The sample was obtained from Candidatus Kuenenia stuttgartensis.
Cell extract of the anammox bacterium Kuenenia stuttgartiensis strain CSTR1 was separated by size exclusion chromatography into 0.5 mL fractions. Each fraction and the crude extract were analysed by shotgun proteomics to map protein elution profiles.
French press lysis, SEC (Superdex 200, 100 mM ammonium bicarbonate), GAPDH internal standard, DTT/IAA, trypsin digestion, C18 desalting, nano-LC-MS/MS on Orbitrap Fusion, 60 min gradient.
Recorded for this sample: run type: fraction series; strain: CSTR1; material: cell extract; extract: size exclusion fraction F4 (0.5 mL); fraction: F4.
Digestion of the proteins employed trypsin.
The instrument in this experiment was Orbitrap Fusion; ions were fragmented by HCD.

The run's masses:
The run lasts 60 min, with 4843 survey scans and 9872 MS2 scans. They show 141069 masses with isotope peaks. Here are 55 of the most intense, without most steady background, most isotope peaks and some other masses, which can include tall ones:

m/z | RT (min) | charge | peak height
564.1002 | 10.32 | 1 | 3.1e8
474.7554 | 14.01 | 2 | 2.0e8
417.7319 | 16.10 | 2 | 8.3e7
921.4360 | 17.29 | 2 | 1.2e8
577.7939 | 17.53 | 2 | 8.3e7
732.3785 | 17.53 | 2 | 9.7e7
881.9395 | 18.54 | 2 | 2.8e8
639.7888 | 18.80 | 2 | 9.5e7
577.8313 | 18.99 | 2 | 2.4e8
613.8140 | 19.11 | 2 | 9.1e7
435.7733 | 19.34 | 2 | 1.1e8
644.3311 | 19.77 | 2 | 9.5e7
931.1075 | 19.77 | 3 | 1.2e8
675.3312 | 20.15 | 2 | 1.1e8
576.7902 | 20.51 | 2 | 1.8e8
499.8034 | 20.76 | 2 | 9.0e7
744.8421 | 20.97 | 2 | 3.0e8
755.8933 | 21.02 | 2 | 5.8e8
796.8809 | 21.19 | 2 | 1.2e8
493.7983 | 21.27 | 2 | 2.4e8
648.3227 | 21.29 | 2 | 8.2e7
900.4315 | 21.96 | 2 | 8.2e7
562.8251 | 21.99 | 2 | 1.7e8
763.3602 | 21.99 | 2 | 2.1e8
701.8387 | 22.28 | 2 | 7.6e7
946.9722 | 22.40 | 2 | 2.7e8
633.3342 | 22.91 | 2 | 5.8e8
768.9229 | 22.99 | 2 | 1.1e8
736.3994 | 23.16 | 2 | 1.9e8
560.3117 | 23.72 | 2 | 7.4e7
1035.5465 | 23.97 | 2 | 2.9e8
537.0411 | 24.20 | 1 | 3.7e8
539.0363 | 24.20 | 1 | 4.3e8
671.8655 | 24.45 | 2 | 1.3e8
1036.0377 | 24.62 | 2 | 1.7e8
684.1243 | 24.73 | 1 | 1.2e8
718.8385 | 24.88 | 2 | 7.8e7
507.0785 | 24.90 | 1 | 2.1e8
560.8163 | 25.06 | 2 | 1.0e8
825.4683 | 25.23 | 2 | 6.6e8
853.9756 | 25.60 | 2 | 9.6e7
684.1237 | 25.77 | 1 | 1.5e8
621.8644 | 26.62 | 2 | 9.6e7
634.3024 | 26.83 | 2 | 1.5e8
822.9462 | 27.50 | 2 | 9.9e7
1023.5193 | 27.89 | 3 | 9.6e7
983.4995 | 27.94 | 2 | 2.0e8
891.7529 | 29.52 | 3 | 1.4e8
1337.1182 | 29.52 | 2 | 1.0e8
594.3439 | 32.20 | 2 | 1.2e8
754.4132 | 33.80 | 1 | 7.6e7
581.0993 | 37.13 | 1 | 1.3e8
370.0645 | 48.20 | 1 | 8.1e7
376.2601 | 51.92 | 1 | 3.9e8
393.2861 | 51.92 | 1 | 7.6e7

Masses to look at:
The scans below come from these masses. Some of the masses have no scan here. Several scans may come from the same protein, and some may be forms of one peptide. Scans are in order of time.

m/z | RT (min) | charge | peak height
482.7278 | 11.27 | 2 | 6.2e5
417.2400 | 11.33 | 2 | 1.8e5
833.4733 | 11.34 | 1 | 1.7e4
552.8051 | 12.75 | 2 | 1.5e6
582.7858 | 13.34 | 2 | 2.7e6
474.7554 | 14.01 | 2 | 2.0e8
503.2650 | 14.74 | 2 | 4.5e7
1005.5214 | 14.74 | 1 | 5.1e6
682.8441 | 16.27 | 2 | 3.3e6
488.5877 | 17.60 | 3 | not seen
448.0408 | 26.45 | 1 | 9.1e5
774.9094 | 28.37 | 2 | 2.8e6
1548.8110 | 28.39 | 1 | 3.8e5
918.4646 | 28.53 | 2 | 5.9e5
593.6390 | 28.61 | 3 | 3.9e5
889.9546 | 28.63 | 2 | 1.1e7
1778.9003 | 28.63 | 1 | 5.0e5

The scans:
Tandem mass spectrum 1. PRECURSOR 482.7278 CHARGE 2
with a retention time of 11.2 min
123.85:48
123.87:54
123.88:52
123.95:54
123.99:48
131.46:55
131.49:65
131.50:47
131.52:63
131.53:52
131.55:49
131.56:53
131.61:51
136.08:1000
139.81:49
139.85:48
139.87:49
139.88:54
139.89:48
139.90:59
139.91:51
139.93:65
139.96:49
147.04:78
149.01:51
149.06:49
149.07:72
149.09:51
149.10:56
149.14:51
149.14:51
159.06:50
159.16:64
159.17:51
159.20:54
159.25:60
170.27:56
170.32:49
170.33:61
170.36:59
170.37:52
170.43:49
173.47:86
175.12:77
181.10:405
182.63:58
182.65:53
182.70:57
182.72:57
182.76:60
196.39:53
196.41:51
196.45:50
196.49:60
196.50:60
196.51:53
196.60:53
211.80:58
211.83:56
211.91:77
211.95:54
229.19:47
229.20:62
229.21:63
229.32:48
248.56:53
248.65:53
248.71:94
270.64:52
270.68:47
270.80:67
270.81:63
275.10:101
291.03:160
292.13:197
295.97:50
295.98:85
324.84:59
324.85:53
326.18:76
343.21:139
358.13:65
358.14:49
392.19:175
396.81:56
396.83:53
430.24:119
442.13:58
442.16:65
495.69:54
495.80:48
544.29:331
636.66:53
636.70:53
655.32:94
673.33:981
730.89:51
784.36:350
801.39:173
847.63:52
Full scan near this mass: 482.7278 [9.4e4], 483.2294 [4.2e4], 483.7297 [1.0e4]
Fragment matches: y1 +R at 175.12, y3 +PA at 343.21, y4 +S at 430.24, y5 +N at 544.29, y6 +E at 673.33, y7 +Q at 801.39, b2 +YQ at 292.13, y3-NH3 at 326.18, y6-H2O at 655.32, y7-NH3 at 784.36, y7-H2O^2 at 392.19, b2-NH3 at 275.10, immonium Y at 136.08
Sequence: YQENSPAR
Match confidence: near certain, 99%
Not ruled out: nothing close
From: S-layer protein (KsCSTR_09970, A0A6G7GLF5, Kuenenia stuttgartiensis)

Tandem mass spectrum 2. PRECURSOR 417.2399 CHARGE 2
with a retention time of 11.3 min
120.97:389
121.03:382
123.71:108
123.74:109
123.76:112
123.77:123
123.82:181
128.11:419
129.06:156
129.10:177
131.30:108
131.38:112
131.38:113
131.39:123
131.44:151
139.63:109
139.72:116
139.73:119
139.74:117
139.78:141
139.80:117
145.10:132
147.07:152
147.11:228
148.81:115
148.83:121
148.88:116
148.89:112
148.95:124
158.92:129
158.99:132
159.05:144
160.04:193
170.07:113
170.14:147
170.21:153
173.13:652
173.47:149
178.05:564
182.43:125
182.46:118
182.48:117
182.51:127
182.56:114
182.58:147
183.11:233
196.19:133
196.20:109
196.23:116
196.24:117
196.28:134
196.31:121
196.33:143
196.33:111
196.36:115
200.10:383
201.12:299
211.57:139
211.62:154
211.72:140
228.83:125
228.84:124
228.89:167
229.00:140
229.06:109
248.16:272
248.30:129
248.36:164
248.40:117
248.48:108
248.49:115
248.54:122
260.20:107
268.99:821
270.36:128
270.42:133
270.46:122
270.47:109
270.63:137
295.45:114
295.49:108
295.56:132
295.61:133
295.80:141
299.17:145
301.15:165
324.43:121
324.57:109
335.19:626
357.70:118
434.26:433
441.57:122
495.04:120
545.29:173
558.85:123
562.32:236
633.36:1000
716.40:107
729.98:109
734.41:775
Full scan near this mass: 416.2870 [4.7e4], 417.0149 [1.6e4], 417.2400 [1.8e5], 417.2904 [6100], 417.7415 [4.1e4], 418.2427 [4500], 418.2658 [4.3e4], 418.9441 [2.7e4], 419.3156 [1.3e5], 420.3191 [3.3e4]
Fragment matches: y1 +K at 147.11, y2 +T at 248.16, y3 +S at 335.19, y4 +V at 434.26, y5 +Q at 562.32, y6 +A at 633.36, y7 +T at 734.41, b2 +VT at 201.12, y1-H2O at 129.10, y5-NH3 at 545.29, y7-H2O at 716.40, b2-H2O at 183.11, a2 at 173.13, internal AQV at 299.17, internal TAQ at 301.15
Sequence: VTAQVSTK
Match confidence: near certain, 99%
Not ruled out: nothing close
From: S-layer protein (KsCSTR_09970, A0A6G7GLF5, Kuenenia stuttgartiensis)

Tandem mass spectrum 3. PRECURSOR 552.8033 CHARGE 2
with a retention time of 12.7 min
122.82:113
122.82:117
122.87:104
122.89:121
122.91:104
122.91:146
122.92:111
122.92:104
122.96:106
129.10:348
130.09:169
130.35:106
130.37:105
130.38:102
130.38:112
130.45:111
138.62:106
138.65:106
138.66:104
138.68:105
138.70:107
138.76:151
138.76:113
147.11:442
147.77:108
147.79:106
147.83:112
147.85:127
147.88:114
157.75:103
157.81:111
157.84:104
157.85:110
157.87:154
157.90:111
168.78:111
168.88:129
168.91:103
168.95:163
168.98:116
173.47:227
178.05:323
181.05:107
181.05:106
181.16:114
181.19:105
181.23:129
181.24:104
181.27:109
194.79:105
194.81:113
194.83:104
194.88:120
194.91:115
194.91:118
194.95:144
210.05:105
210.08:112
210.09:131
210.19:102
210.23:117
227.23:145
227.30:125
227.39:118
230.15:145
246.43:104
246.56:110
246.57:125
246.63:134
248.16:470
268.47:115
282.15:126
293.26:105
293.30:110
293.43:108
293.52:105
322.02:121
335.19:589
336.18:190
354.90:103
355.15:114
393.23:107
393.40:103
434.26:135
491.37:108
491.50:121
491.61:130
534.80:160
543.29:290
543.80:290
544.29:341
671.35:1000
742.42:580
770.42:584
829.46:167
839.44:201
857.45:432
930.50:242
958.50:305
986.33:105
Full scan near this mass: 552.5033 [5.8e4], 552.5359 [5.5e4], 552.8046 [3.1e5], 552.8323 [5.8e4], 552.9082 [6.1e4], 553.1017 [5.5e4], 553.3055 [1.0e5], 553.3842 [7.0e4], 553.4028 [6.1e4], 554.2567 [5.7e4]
Against scan 2, the neutral mass is about 271.13 Da heavier. Recurring here: that scan's y1, y2, y3 and y4.
Fragment matches: y1 +K at 147.11, y2 +T at 248.16, y3 +S at 335.19, y4 +V at 434.26, b5 at 543.29, b6 +Q at 671.35, b6^2 at 336.18, b7 +V at 770.42, b8 +S at 857.45, b9 +T at 958.50, y1-H2O at 129.10, y1-NH3 at 130.09, y2-H2O at 230.15, b8-H2O at 839.44, a7 at 742.42, a8 at 829.46, a9 at 930.50, precursor-H2O^2 at 543.80, precursor-NH3^2 at 544.29
Sequence: RDVTAQVSTK
Match confidence: near certain, 99%
Not ruled out: nothing close
From: S-layer protein (KsCSTR_09970, A0A6G7GLF5, Kuenenia stuttgartiensis)

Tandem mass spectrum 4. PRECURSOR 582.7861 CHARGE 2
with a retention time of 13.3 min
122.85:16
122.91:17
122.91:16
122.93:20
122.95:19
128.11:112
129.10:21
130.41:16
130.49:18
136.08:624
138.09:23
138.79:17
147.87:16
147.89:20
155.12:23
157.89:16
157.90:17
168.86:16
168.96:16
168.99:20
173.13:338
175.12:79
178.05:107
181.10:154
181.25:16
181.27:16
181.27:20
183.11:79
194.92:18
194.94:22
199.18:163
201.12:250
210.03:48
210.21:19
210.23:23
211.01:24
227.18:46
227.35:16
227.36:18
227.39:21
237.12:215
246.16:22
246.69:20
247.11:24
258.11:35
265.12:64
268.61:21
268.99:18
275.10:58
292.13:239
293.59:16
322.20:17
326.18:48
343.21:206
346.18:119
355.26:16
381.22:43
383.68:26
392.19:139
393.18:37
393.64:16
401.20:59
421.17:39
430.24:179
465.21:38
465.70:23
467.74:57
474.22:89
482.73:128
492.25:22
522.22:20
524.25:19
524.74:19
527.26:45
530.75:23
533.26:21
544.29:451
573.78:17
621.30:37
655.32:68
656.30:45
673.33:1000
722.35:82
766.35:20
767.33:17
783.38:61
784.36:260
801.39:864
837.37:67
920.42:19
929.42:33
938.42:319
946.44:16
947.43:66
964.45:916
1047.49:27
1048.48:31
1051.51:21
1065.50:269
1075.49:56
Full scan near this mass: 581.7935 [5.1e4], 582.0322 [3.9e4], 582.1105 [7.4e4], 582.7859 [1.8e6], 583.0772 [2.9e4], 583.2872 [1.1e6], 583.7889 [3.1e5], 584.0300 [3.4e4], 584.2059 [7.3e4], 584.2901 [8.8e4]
Relative to scan 1, this peptide measures about 200.12 Da heavier. Recurring here: that scan's y1, y3, y4, y5, y6 and y7. Shifted by that mass: that scan's b2 to 492.25 (b4 here).
Fragment matches: y1 +R at 175.12, y2 +A at 246.16, y3 +P at 343.21, y4 +S at 430.24, y5 +N at 544.29, y6 +E at 673.33, y7 +Q at 801.39, y7^2 at 401.20, y8 +Y at 964.45, y8^2 at 482.73, y9 +T at 1065.50, y9^2 at 533.26, b2 +VT at 201.12, b4 +YQ at 492.25, b5 +E at 621.30, y3-NH3 at 326.18, y5-NH3 at 527.26, y6-H2O at 655.32, y6-NH3 at 656.30, y7-H2O at 783.38, y7-NH3 at 784.36, y7-H2O^2 at 392.19, y8-H2O at 946.44, y8-NH3 at 947.43, y8-NH3^2 at 474.22, y9-H2O at 1047.49, y9-NH3 at 1048.48, y9-H2O^2 at 524.25, y9-NH3^2 at 524.74, b2-H2O at 183.11, b3-H2O at 346.18, a2 at 173.13, precursor-H2O^2 at 573.78, internal TY-CO at 237.12, internal TY-H2O at 247.11, internal QE at 258.11, internal TY at 265.12, internal YQ at 292.13, internal TYQ at 393.18, internal YQE at 421.17, internal TYQE at 522.22, immonium Y at 136.08
Sequence: VTYQENSPAR
Match confidence: near certain, 99%
Not ruled out: nothing close
From: S-layer protein (KsCSTR_09970, A0A6G7GLF5, Kuenenia stuttgartiensis)

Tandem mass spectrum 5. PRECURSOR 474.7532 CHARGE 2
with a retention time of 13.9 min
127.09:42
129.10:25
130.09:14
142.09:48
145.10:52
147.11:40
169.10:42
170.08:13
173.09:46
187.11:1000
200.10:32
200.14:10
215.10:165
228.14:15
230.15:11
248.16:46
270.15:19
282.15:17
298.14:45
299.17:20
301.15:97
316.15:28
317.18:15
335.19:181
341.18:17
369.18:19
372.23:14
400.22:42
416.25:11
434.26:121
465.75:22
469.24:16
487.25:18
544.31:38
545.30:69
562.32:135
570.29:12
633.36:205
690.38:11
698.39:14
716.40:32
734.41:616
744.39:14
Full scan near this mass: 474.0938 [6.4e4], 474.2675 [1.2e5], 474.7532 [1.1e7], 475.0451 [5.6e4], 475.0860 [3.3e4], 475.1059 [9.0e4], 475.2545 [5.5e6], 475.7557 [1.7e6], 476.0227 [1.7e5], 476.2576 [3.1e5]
Relative to scan 2, the neutral mass is about 115.03 Da heavier. Shared peaks include scan 2's y1, y2, y3, y4, y5, y6 and y7. Moved by the same mass: scan 2's b2 to 316.15 (b3 here).
Fragment matches: y1 +K at 147.11, y2 +T at 248.16, y3 +S at 335.19, y4 +V at 434.26, y5 +Q at 562.32, y6 +A at 633.36, y6^2 at 317.18, y7 +T at 734.41, b2 +DV at 215.10, b3 +T at 316.15, y1-H2O at 129.10, y1-NH3 at 130.09, y2-H2O at 230.15, y4-H2O at 416.25, y5-H2O at 544.31, y5-NH3 at 545.30, y7-H2O at 716.40, b3-H2O at 298.14, b4-H2O at 369.18, a2 at 187.11, precursor-H2O^2 at 465.75, internal TA-CO at 145.10, internal TA at 173.09, internal AQ at 200.10, internal QV-CO at 200.14, internal QV at 228.14, internal AQV at 299.17, internal TAQ at 301.15, internal VTAQ at 400.22
Sequence: DVTAQVSTK
Match confidence: near certain, 99%
Not ruled out: nothing close
From: S-layer protein (KsCSTR_09970, A0A6G7GLF5, Kuenenia stuttgartiensis)

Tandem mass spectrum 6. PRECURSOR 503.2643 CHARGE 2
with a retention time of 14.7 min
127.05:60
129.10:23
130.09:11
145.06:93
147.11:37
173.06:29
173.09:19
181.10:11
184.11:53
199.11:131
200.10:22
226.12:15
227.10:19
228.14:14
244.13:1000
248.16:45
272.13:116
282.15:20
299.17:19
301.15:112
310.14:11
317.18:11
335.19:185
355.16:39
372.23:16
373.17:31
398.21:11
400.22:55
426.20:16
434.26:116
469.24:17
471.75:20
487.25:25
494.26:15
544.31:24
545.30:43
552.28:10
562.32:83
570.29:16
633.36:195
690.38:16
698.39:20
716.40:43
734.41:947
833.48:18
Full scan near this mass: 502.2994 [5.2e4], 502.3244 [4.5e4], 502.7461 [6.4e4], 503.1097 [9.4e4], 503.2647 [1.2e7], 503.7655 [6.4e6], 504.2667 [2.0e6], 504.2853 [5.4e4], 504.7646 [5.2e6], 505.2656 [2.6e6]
Compared with scan 5, this peptide measures about 57.02 Da heavier. The peaks in common include scan 5's y1, y2, y3, y4, y5, y6, y6^2 and y7. Moved by the same mass: that scan's b2 to 272.13, b3 to 373.17.
Fragment matches: y1 +K at 147.11, y2 +T at 248.16, y3 +S at 335.19, y4 +V at 434.26, y5 +Q at 562.32, y6 +A at 633.36, y6^2 at 317.18, y7 +T at 734.41, y8 +V at 833.48, b1 +[+57.0215]-D at 173.06, b2 +V at 272.13, b3 +T at 373.17, y1-H2O at 129.10, y1-NH3 at 130.09, y5-H2O at 544.31, y5-NH3 at 545.30, y7-H2O at 716.40, b3-H2O at 355.16, b4-H2O at 426.20, a1 at 145.06, a2 at 244.13, precursor-H2O^2 at 494.26, internal TA at 173.09, internal AQ at 200.10, internal QV at 228.14, internal AQV at 299.17, internal TAQ at 301.15, internal VTAQ at 400.22
Sequence: [+57.0215]-DVTAQVSTK
Match confidence: very likely, 85%
Not ruled out: something else [long shot, 15%]
From: S-layer protein (KsCSTR_09970, A0A6G7GLF5, Kuenenia stuttgartiensis)

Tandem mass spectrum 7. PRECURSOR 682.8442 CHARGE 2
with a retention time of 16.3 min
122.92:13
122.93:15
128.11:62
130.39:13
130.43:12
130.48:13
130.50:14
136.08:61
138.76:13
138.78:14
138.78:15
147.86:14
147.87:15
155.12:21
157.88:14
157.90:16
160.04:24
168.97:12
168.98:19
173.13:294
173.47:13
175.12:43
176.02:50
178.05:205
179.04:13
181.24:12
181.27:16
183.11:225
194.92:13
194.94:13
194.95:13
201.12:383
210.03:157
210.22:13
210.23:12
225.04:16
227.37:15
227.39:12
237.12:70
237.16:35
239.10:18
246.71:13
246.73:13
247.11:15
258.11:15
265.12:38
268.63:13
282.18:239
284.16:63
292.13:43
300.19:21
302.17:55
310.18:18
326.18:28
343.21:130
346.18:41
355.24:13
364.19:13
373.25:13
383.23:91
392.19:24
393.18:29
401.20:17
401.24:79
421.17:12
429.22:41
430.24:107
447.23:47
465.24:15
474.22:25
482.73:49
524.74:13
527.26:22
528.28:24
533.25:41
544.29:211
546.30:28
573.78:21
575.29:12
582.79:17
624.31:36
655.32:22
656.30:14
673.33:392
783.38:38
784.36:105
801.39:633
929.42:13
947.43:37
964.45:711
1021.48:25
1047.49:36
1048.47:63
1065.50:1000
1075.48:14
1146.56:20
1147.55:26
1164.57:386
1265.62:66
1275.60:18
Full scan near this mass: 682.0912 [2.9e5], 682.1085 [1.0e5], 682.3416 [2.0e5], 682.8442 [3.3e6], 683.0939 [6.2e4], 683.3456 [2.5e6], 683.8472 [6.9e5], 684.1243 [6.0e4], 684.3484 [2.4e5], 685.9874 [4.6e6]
Relative to scan 4, this peptide measures about 200.12 Da heavier. Recurring here: scan 4's y5, y6, y7, y7^2, y8, y8^2, y9 and y9^2.
Fragment matches: y1 +R at 175.12, y3 +PA at 343.21, y4 +S at 430.24, y5 +N at 544.29, y6 +E at 673.33, y7 +Q at 801.39, y7^2 at 401.20, y8 +Y at 964.45, y8^2 at 482.73, y9 +T at 1065.50, y9^2 at 533.25, y10 +V at 1164.57, y10^2 at 582.79, y11 +T at 1265.62, b2 +VT at 201.12, b3 +V at 300.19, b4 +T at 401.24, y3-NH3 at 326.18, y5-NH3 at 527.26, y6-H2O at 655.32, y6-NH3 at 656.30, y7-H2O at 783.38, y7-NH3 at 784.36, y7-H2O^2 at 392.19, y8-NH3 at 947.43, y8-NH3^2 at 474.22, y9-H2O at 1047.49, y9-NH3 at 1048.47, y9-NH3^2 at 524.74, y10-H2O at 1146.56, y10-NH3 at 1147.55, y10-H2O^2 at 573.78, y11-H2O^2 at 624.31, b2-H2O at 183.11, b3-H2O at 282.18, b4-H2O at 383.23, b5-H2O at 546.30, a2 at 173.13, a4 at 373.25, internal TY-CO at 237.12, internal TY-H2O at 247.11, internal QE at 258.11, internal TY at 265.12, internal TVT-H2O at 284.16, internal YQ at 292.13, internal TVT at 302.17, internal VTY-H2O at 346.18, internal VTY at 364.19, internal TYQ at 393.18, internal YQE at 421.17, internal TVTY at 465.24, immonium Y at 136.08
Sequence: VTVTYQENSPAR
Match confidence: near certain, 99%
Not ruled out: nothing close
From: S-layer protein (KsCSTR_09970, A0A6G7GLF5, Kuenenia stuttgartiensis)

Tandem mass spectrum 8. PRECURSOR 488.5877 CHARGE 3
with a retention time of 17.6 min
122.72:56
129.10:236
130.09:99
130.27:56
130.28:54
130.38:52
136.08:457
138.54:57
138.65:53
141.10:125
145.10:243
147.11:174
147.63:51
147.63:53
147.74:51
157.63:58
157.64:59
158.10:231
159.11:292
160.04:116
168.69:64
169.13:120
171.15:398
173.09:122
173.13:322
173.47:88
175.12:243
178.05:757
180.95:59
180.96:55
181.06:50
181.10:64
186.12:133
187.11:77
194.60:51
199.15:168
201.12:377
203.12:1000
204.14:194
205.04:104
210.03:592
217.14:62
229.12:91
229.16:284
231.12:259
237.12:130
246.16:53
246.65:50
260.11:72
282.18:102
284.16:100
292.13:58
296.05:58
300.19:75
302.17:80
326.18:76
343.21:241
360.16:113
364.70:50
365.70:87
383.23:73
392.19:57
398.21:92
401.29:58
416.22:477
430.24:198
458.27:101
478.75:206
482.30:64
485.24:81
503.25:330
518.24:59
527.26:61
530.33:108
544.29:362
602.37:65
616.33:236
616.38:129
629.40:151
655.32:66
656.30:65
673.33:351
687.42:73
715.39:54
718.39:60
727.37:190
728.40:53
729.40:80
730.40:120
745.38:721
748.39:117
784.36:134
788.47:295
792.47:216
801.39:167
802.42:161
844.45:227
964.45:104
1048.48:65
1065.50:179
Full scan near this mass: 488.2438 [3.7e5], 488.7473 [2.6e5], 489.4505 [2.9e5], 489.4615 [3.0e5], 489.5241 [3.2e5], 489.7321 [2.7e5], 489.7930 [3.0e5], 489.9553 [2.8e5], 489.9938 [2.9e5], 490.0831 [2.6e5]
Relative to scan 7, the neutral mass is about 99.07 Da heavier. The peaks in common include scan 7's y1, y3, y4, y5, y6, y7, y8 and y9. Moved by the same mass: that scan's b2 to 300.19 (b3 here).
Fragment matches: y1 +R at 175.12, y2 +A at 246.16, y3 +P at 343.21, y4 +S at 430.24, y5 +N at 544.29, y6 +E at 673.33, y7 +Q at 801.39, y8 +Y at 964.45, y9 +T at 1065.50, b2 +VV at 199.15, b3 +T at 300.19, y3-NH3 at 326.18, y5-NH3 at 527.26, y6-H2O at 655.32, y6-NH3 at 656.30, y7-NH3 at 784.36, y7-H2O^2 at 392.19, y9-NH3 at 1048.48, b3-H2O at 282.18, b5-H2O at 482.30, a2 at 171.15, internal TVT-H2O at 284.16, internal TVT at 302.17, immonium Y at 136.08
Sequence: VVTVTYQENSPAR
Match confidence: near certain, 99%
Not ruled out: nothing close
From: S-layer protein (KsCSTR_09970, A0A6G7GLF5, Kuenenia stuttgartiensis)

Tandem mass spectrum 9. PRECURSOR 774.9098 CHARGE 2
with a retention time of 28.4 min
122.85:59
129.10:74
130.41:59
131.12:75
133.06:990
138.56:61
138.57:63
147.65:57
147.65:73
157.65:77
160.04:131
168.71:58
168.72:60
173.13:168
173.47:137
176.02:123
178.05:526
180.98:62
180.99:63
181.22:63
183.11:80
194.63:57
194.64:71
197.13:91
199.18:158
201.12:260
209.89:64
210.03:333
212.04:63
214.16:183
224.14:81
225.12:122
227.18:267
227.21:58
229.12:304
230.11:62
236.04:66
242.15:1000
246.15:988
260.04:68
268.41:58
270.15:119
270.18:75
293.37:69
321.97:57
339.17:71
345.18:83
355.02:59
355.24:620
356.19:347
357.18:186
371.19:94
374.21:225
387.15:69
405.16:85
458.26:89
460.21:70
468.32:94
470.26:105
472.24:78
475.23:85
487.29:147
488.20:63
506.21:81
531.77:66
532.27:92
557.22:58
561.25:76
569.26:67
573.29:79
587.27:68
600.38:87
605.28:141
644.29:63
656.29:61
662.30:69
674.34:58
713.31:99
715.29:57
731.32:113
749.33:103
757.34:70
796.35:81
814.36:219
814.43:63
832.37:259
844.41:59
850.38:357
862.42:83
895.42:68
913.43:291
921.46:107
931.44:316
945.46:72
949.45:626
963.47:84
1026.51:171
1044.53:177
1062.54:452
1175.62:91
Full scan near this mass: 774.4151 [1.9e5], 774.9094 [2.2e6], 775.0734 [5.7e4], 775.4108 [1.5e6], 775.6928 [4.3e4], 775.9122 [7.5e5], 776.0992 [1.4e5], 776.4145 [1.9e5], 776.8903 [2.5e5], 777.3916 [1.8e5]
Fragment matches: y1 +N at 133.06, y2 +L at 246.15, y3 +Q at 374.21, y4 +L at 487.29, y5 +I at 600.38, b2 +VT at 201.12, b6 at 605.28, b9 +STG at 850.38, b10 +V at 949.45, b11 +I at 1062.54, b12 +L at 1175.62, y2-NH3 at 229.12, y3-H2O at 356.19, y3-NH3 at 357.18, y4-NH3 at 470.26, b2-H2O at 183.11, b3-H2O at 270.15, b4-H2O at 371.19, b5-H2O at 472.24, b6-H2O at 587.27, b9-H2O at 832.37, b10-H2O at 931.44, b11-H2O at 1044.53, a2 at 173.13, a10 at 921.46, internal IL-CO at 199.18, internal LQ-CO at 214.16, internal IL at 227.18, internal LQ at 242.15, internal GVI at 270.18, internal STGV at 345.18, internal ILQ at 355.24, internal STTD at 405.16, internal ILQL at 468.32
Sequence: VTSTTDSTGVILQLN
Match confidence: near certain, 98%
Not ruled out: nothing close
From: S-layer protein (KsCSTR_09970, A0A6G7GLF5, Kuenenia stuttgartiensis)

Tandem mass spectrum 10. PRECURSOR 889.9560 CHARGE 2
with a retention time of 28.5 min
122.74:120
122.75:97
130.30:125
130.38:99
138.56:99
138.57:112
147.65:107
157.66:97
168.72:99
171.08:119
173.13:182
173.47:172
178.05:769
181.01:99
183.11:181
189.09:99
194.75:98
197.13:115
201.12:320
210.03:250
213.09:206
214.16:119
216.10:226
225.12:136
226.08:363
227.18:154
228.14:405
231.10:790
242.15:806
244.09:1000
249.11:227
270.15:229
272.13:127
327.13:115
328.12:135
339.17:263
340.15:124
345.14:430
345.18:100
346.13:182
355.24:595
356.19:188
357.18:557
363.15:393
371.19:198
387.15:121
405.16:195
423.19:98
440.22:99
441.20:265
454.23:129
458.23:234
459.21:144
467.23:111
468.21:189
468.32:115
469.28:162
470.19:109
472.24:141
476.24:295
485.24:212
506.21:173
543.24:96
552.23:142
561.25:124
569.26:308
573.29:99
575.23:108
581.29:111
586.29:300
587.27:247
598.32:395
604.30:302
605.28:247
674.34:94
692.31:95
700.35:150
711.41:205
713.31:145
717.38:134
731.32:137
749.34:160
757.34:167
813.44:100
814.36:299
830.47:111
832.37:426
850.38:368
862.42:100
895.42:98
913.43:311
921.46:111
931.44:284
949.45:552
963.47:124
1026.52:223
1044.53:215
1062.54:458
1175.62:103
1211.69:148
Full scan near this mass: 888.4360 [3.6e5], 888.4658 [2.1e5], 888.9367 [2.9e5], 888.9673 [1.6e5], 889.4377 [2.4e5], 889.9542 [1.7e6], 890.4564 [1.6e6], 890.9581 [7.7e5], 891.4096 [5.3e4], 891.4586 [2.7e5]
Against scan 9, the neutral mass is about 230.09 Da heavier. Recurring here: scan 9's b2, b6, b9, b10, b11 and b12. Shifted by that mass: that scan's y1 to 363.15 (y3 here), y2 to 476.24 (y4 here), y3 to 604.30 (y5 here), y4 to 717.38 (y6 here), y5 to 830.47 (y7 here).
Fragment matches: y2 +ET at 249.11, y3 +N at 363.15, y4 +L at 476.24, y5 +Q at 604.30, y6 +L at 717.38, y7 +I at 830.47, b2 +VT at 201.12, b6 at 605.28, b7 +S at 692.31, b9 +TG at 850.38, b10 +V at 949.45, b11 +I at 1062.54, b12 +L at 1175.62, y2-H2O at 231.10, y3-H2O at 345.14, y3-NH3 at 346.13, y4-H2O at 458.23, y4-NH3 at 459.21, y5-H2O at 586.29, y6-NH3 at 700.35, y7-NH3 at 813.44, b2-H2O at 183.11, b3-H2O at 270.15, b4-H2O at 371.19, b5-H2O at 472.24, b6-H2O at 587.27, b9-H2O at 832.37, b10-H2O at 931.44, b11-H2O at 1044.53, a2 at 173.13, a10 at 921.46, internal LNE-H2O at 339.17, internal STGV at 345.18, internal ILQ at 355.24, internal QLN at 356.19, internal LNE at 357.18, internal STTD at 405.16, internal ILQL at 468.32, internal LQLN at 469.28, internal QLNE at 485.24
Sequence: VTSTTDSTGVILQLNET
Match confidence: near certain, 98%
Not ruled out: nothing close
From: S-layer protein (KsCSTR_09970, A0A6G7GLF5, Kuenenia stuttgartiensis)

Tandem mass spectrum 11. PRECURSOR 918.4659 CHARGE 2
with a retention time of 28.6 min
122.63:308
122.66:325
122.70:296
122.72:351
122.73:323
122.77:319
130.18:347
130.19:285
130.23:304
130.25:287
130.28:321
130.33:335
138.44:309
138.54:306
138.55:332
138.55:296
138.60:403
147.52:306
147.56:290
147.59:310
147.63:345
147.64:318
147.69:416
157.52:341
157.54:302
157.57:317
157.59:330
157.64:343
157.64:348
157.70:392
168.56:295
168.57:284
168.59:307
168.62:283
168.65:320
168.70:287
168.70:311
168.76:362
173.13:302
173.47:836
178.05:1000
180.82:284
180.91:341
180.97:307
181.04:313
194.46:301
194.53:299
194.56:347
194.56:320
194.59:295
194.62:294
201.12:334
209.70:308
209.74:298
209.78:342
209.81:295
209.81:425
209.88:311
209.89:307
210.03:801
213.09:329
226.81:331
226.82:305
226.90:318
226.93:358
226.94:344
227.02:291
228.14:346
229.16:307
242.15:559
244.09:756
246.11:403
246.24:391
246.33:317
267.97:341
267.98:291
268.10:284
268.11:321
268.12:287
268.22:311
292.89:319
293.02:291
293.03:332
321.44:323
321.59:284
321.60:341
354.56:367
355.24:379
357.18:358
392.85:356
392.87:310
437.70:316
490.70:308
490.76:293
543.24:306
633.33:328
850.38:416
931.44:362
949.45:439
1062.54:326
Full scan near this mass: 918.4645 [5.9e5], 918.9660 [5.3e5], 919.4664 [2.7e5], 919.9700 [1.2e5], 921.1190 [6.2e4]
Fragment matches: b2 +VT at 201.12, b9 at 850.38, b10 +V at 949.45, b11 +I at 1062.54, b10-H2O at 931.44, a2 at 173.13
Sequence: VTSTTDSTGVILQLNETG
Match confidence: long shot, 30%
Not ruled out: something else [likely, 70%]
From: S-layer protein (KsCSTR_09970, A0A6G7GLF5, Kuenenia stuttgartiensis), if the peptide is right

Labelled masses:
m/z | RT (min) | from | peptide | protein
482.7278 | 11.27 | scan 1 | YQENSPAR | S-layer protein (A0A6G7GLF5)
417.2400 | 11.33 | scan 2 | VTAQVSTK | S-layer protein (A0A6G7GLF5)
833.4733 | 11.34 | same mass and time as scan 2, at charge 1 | VTAQVSTK | S-layer protein (A0A6G7GLF5)
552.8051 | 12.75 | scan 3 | RDVTAQVSTK | S-layer protein (A0A6G7GLF5)
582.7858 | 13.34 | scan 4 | VTYQENSPAR | S-layer protein (A0A6G7GLF5)
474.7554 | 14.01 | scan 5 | DVTAQVSTK | S-layer protein (A0A6G7GLF5)
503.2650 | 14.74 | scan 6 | [+57.0215]-DVTAQVSTK | S-layer protein (A0A6G7GLF5)
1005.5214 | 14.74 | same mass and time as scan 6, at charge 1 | [+57.0215]-DVTAQVSTK | S-layer protein (A0A6G7GLF5)
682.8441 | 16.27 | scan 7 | VTVTYQENSPAR | S-layer protein (A0A6G7GLF5)
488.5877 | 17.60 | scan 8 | VVTVTYQENSPAR | S-layer protein (A0A6G7GLF5)
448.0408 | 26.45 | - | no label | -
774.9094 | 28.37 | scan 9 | VTSTTDSTGVILQLN | S-layer protein (A0A6G7GLF5)
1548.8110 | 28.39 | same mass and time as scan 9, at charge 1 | VTSTTDSTGVILQLN | S-layer protein (A0A6G7GLF5)
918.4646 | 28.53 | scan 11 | VTSTTDSTGVILQLNETG (only a guess) | S-layer protein (A0A6G7GLF5), if the peptide is right
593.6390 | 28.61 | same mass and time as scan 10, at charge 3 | VTSTTDSTGVILQLNET | S-layer protein (A0A6G7GLF5)
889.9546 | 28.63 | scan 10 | VTSTTDSTGVILQLNET | S-layer protein (A0A6G7GLF5)
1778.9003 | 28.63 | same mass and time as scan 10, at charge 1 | VTSTTDSTGVILQLNET | S-layer protein (A0A6G7GLF5)

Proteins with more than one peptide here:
- Scans 1, 2, 3, 4, 5, 6, 7, 8, 9 and 10: 9 peptides of S-layer protein (KsCSTR_09970, A0A6G7GLF5, Kuenenia stuttgartiensis). These scans cover residues 1113-1134 and 1177-1193 of its 1563 residues. Scan 11 may belong here too.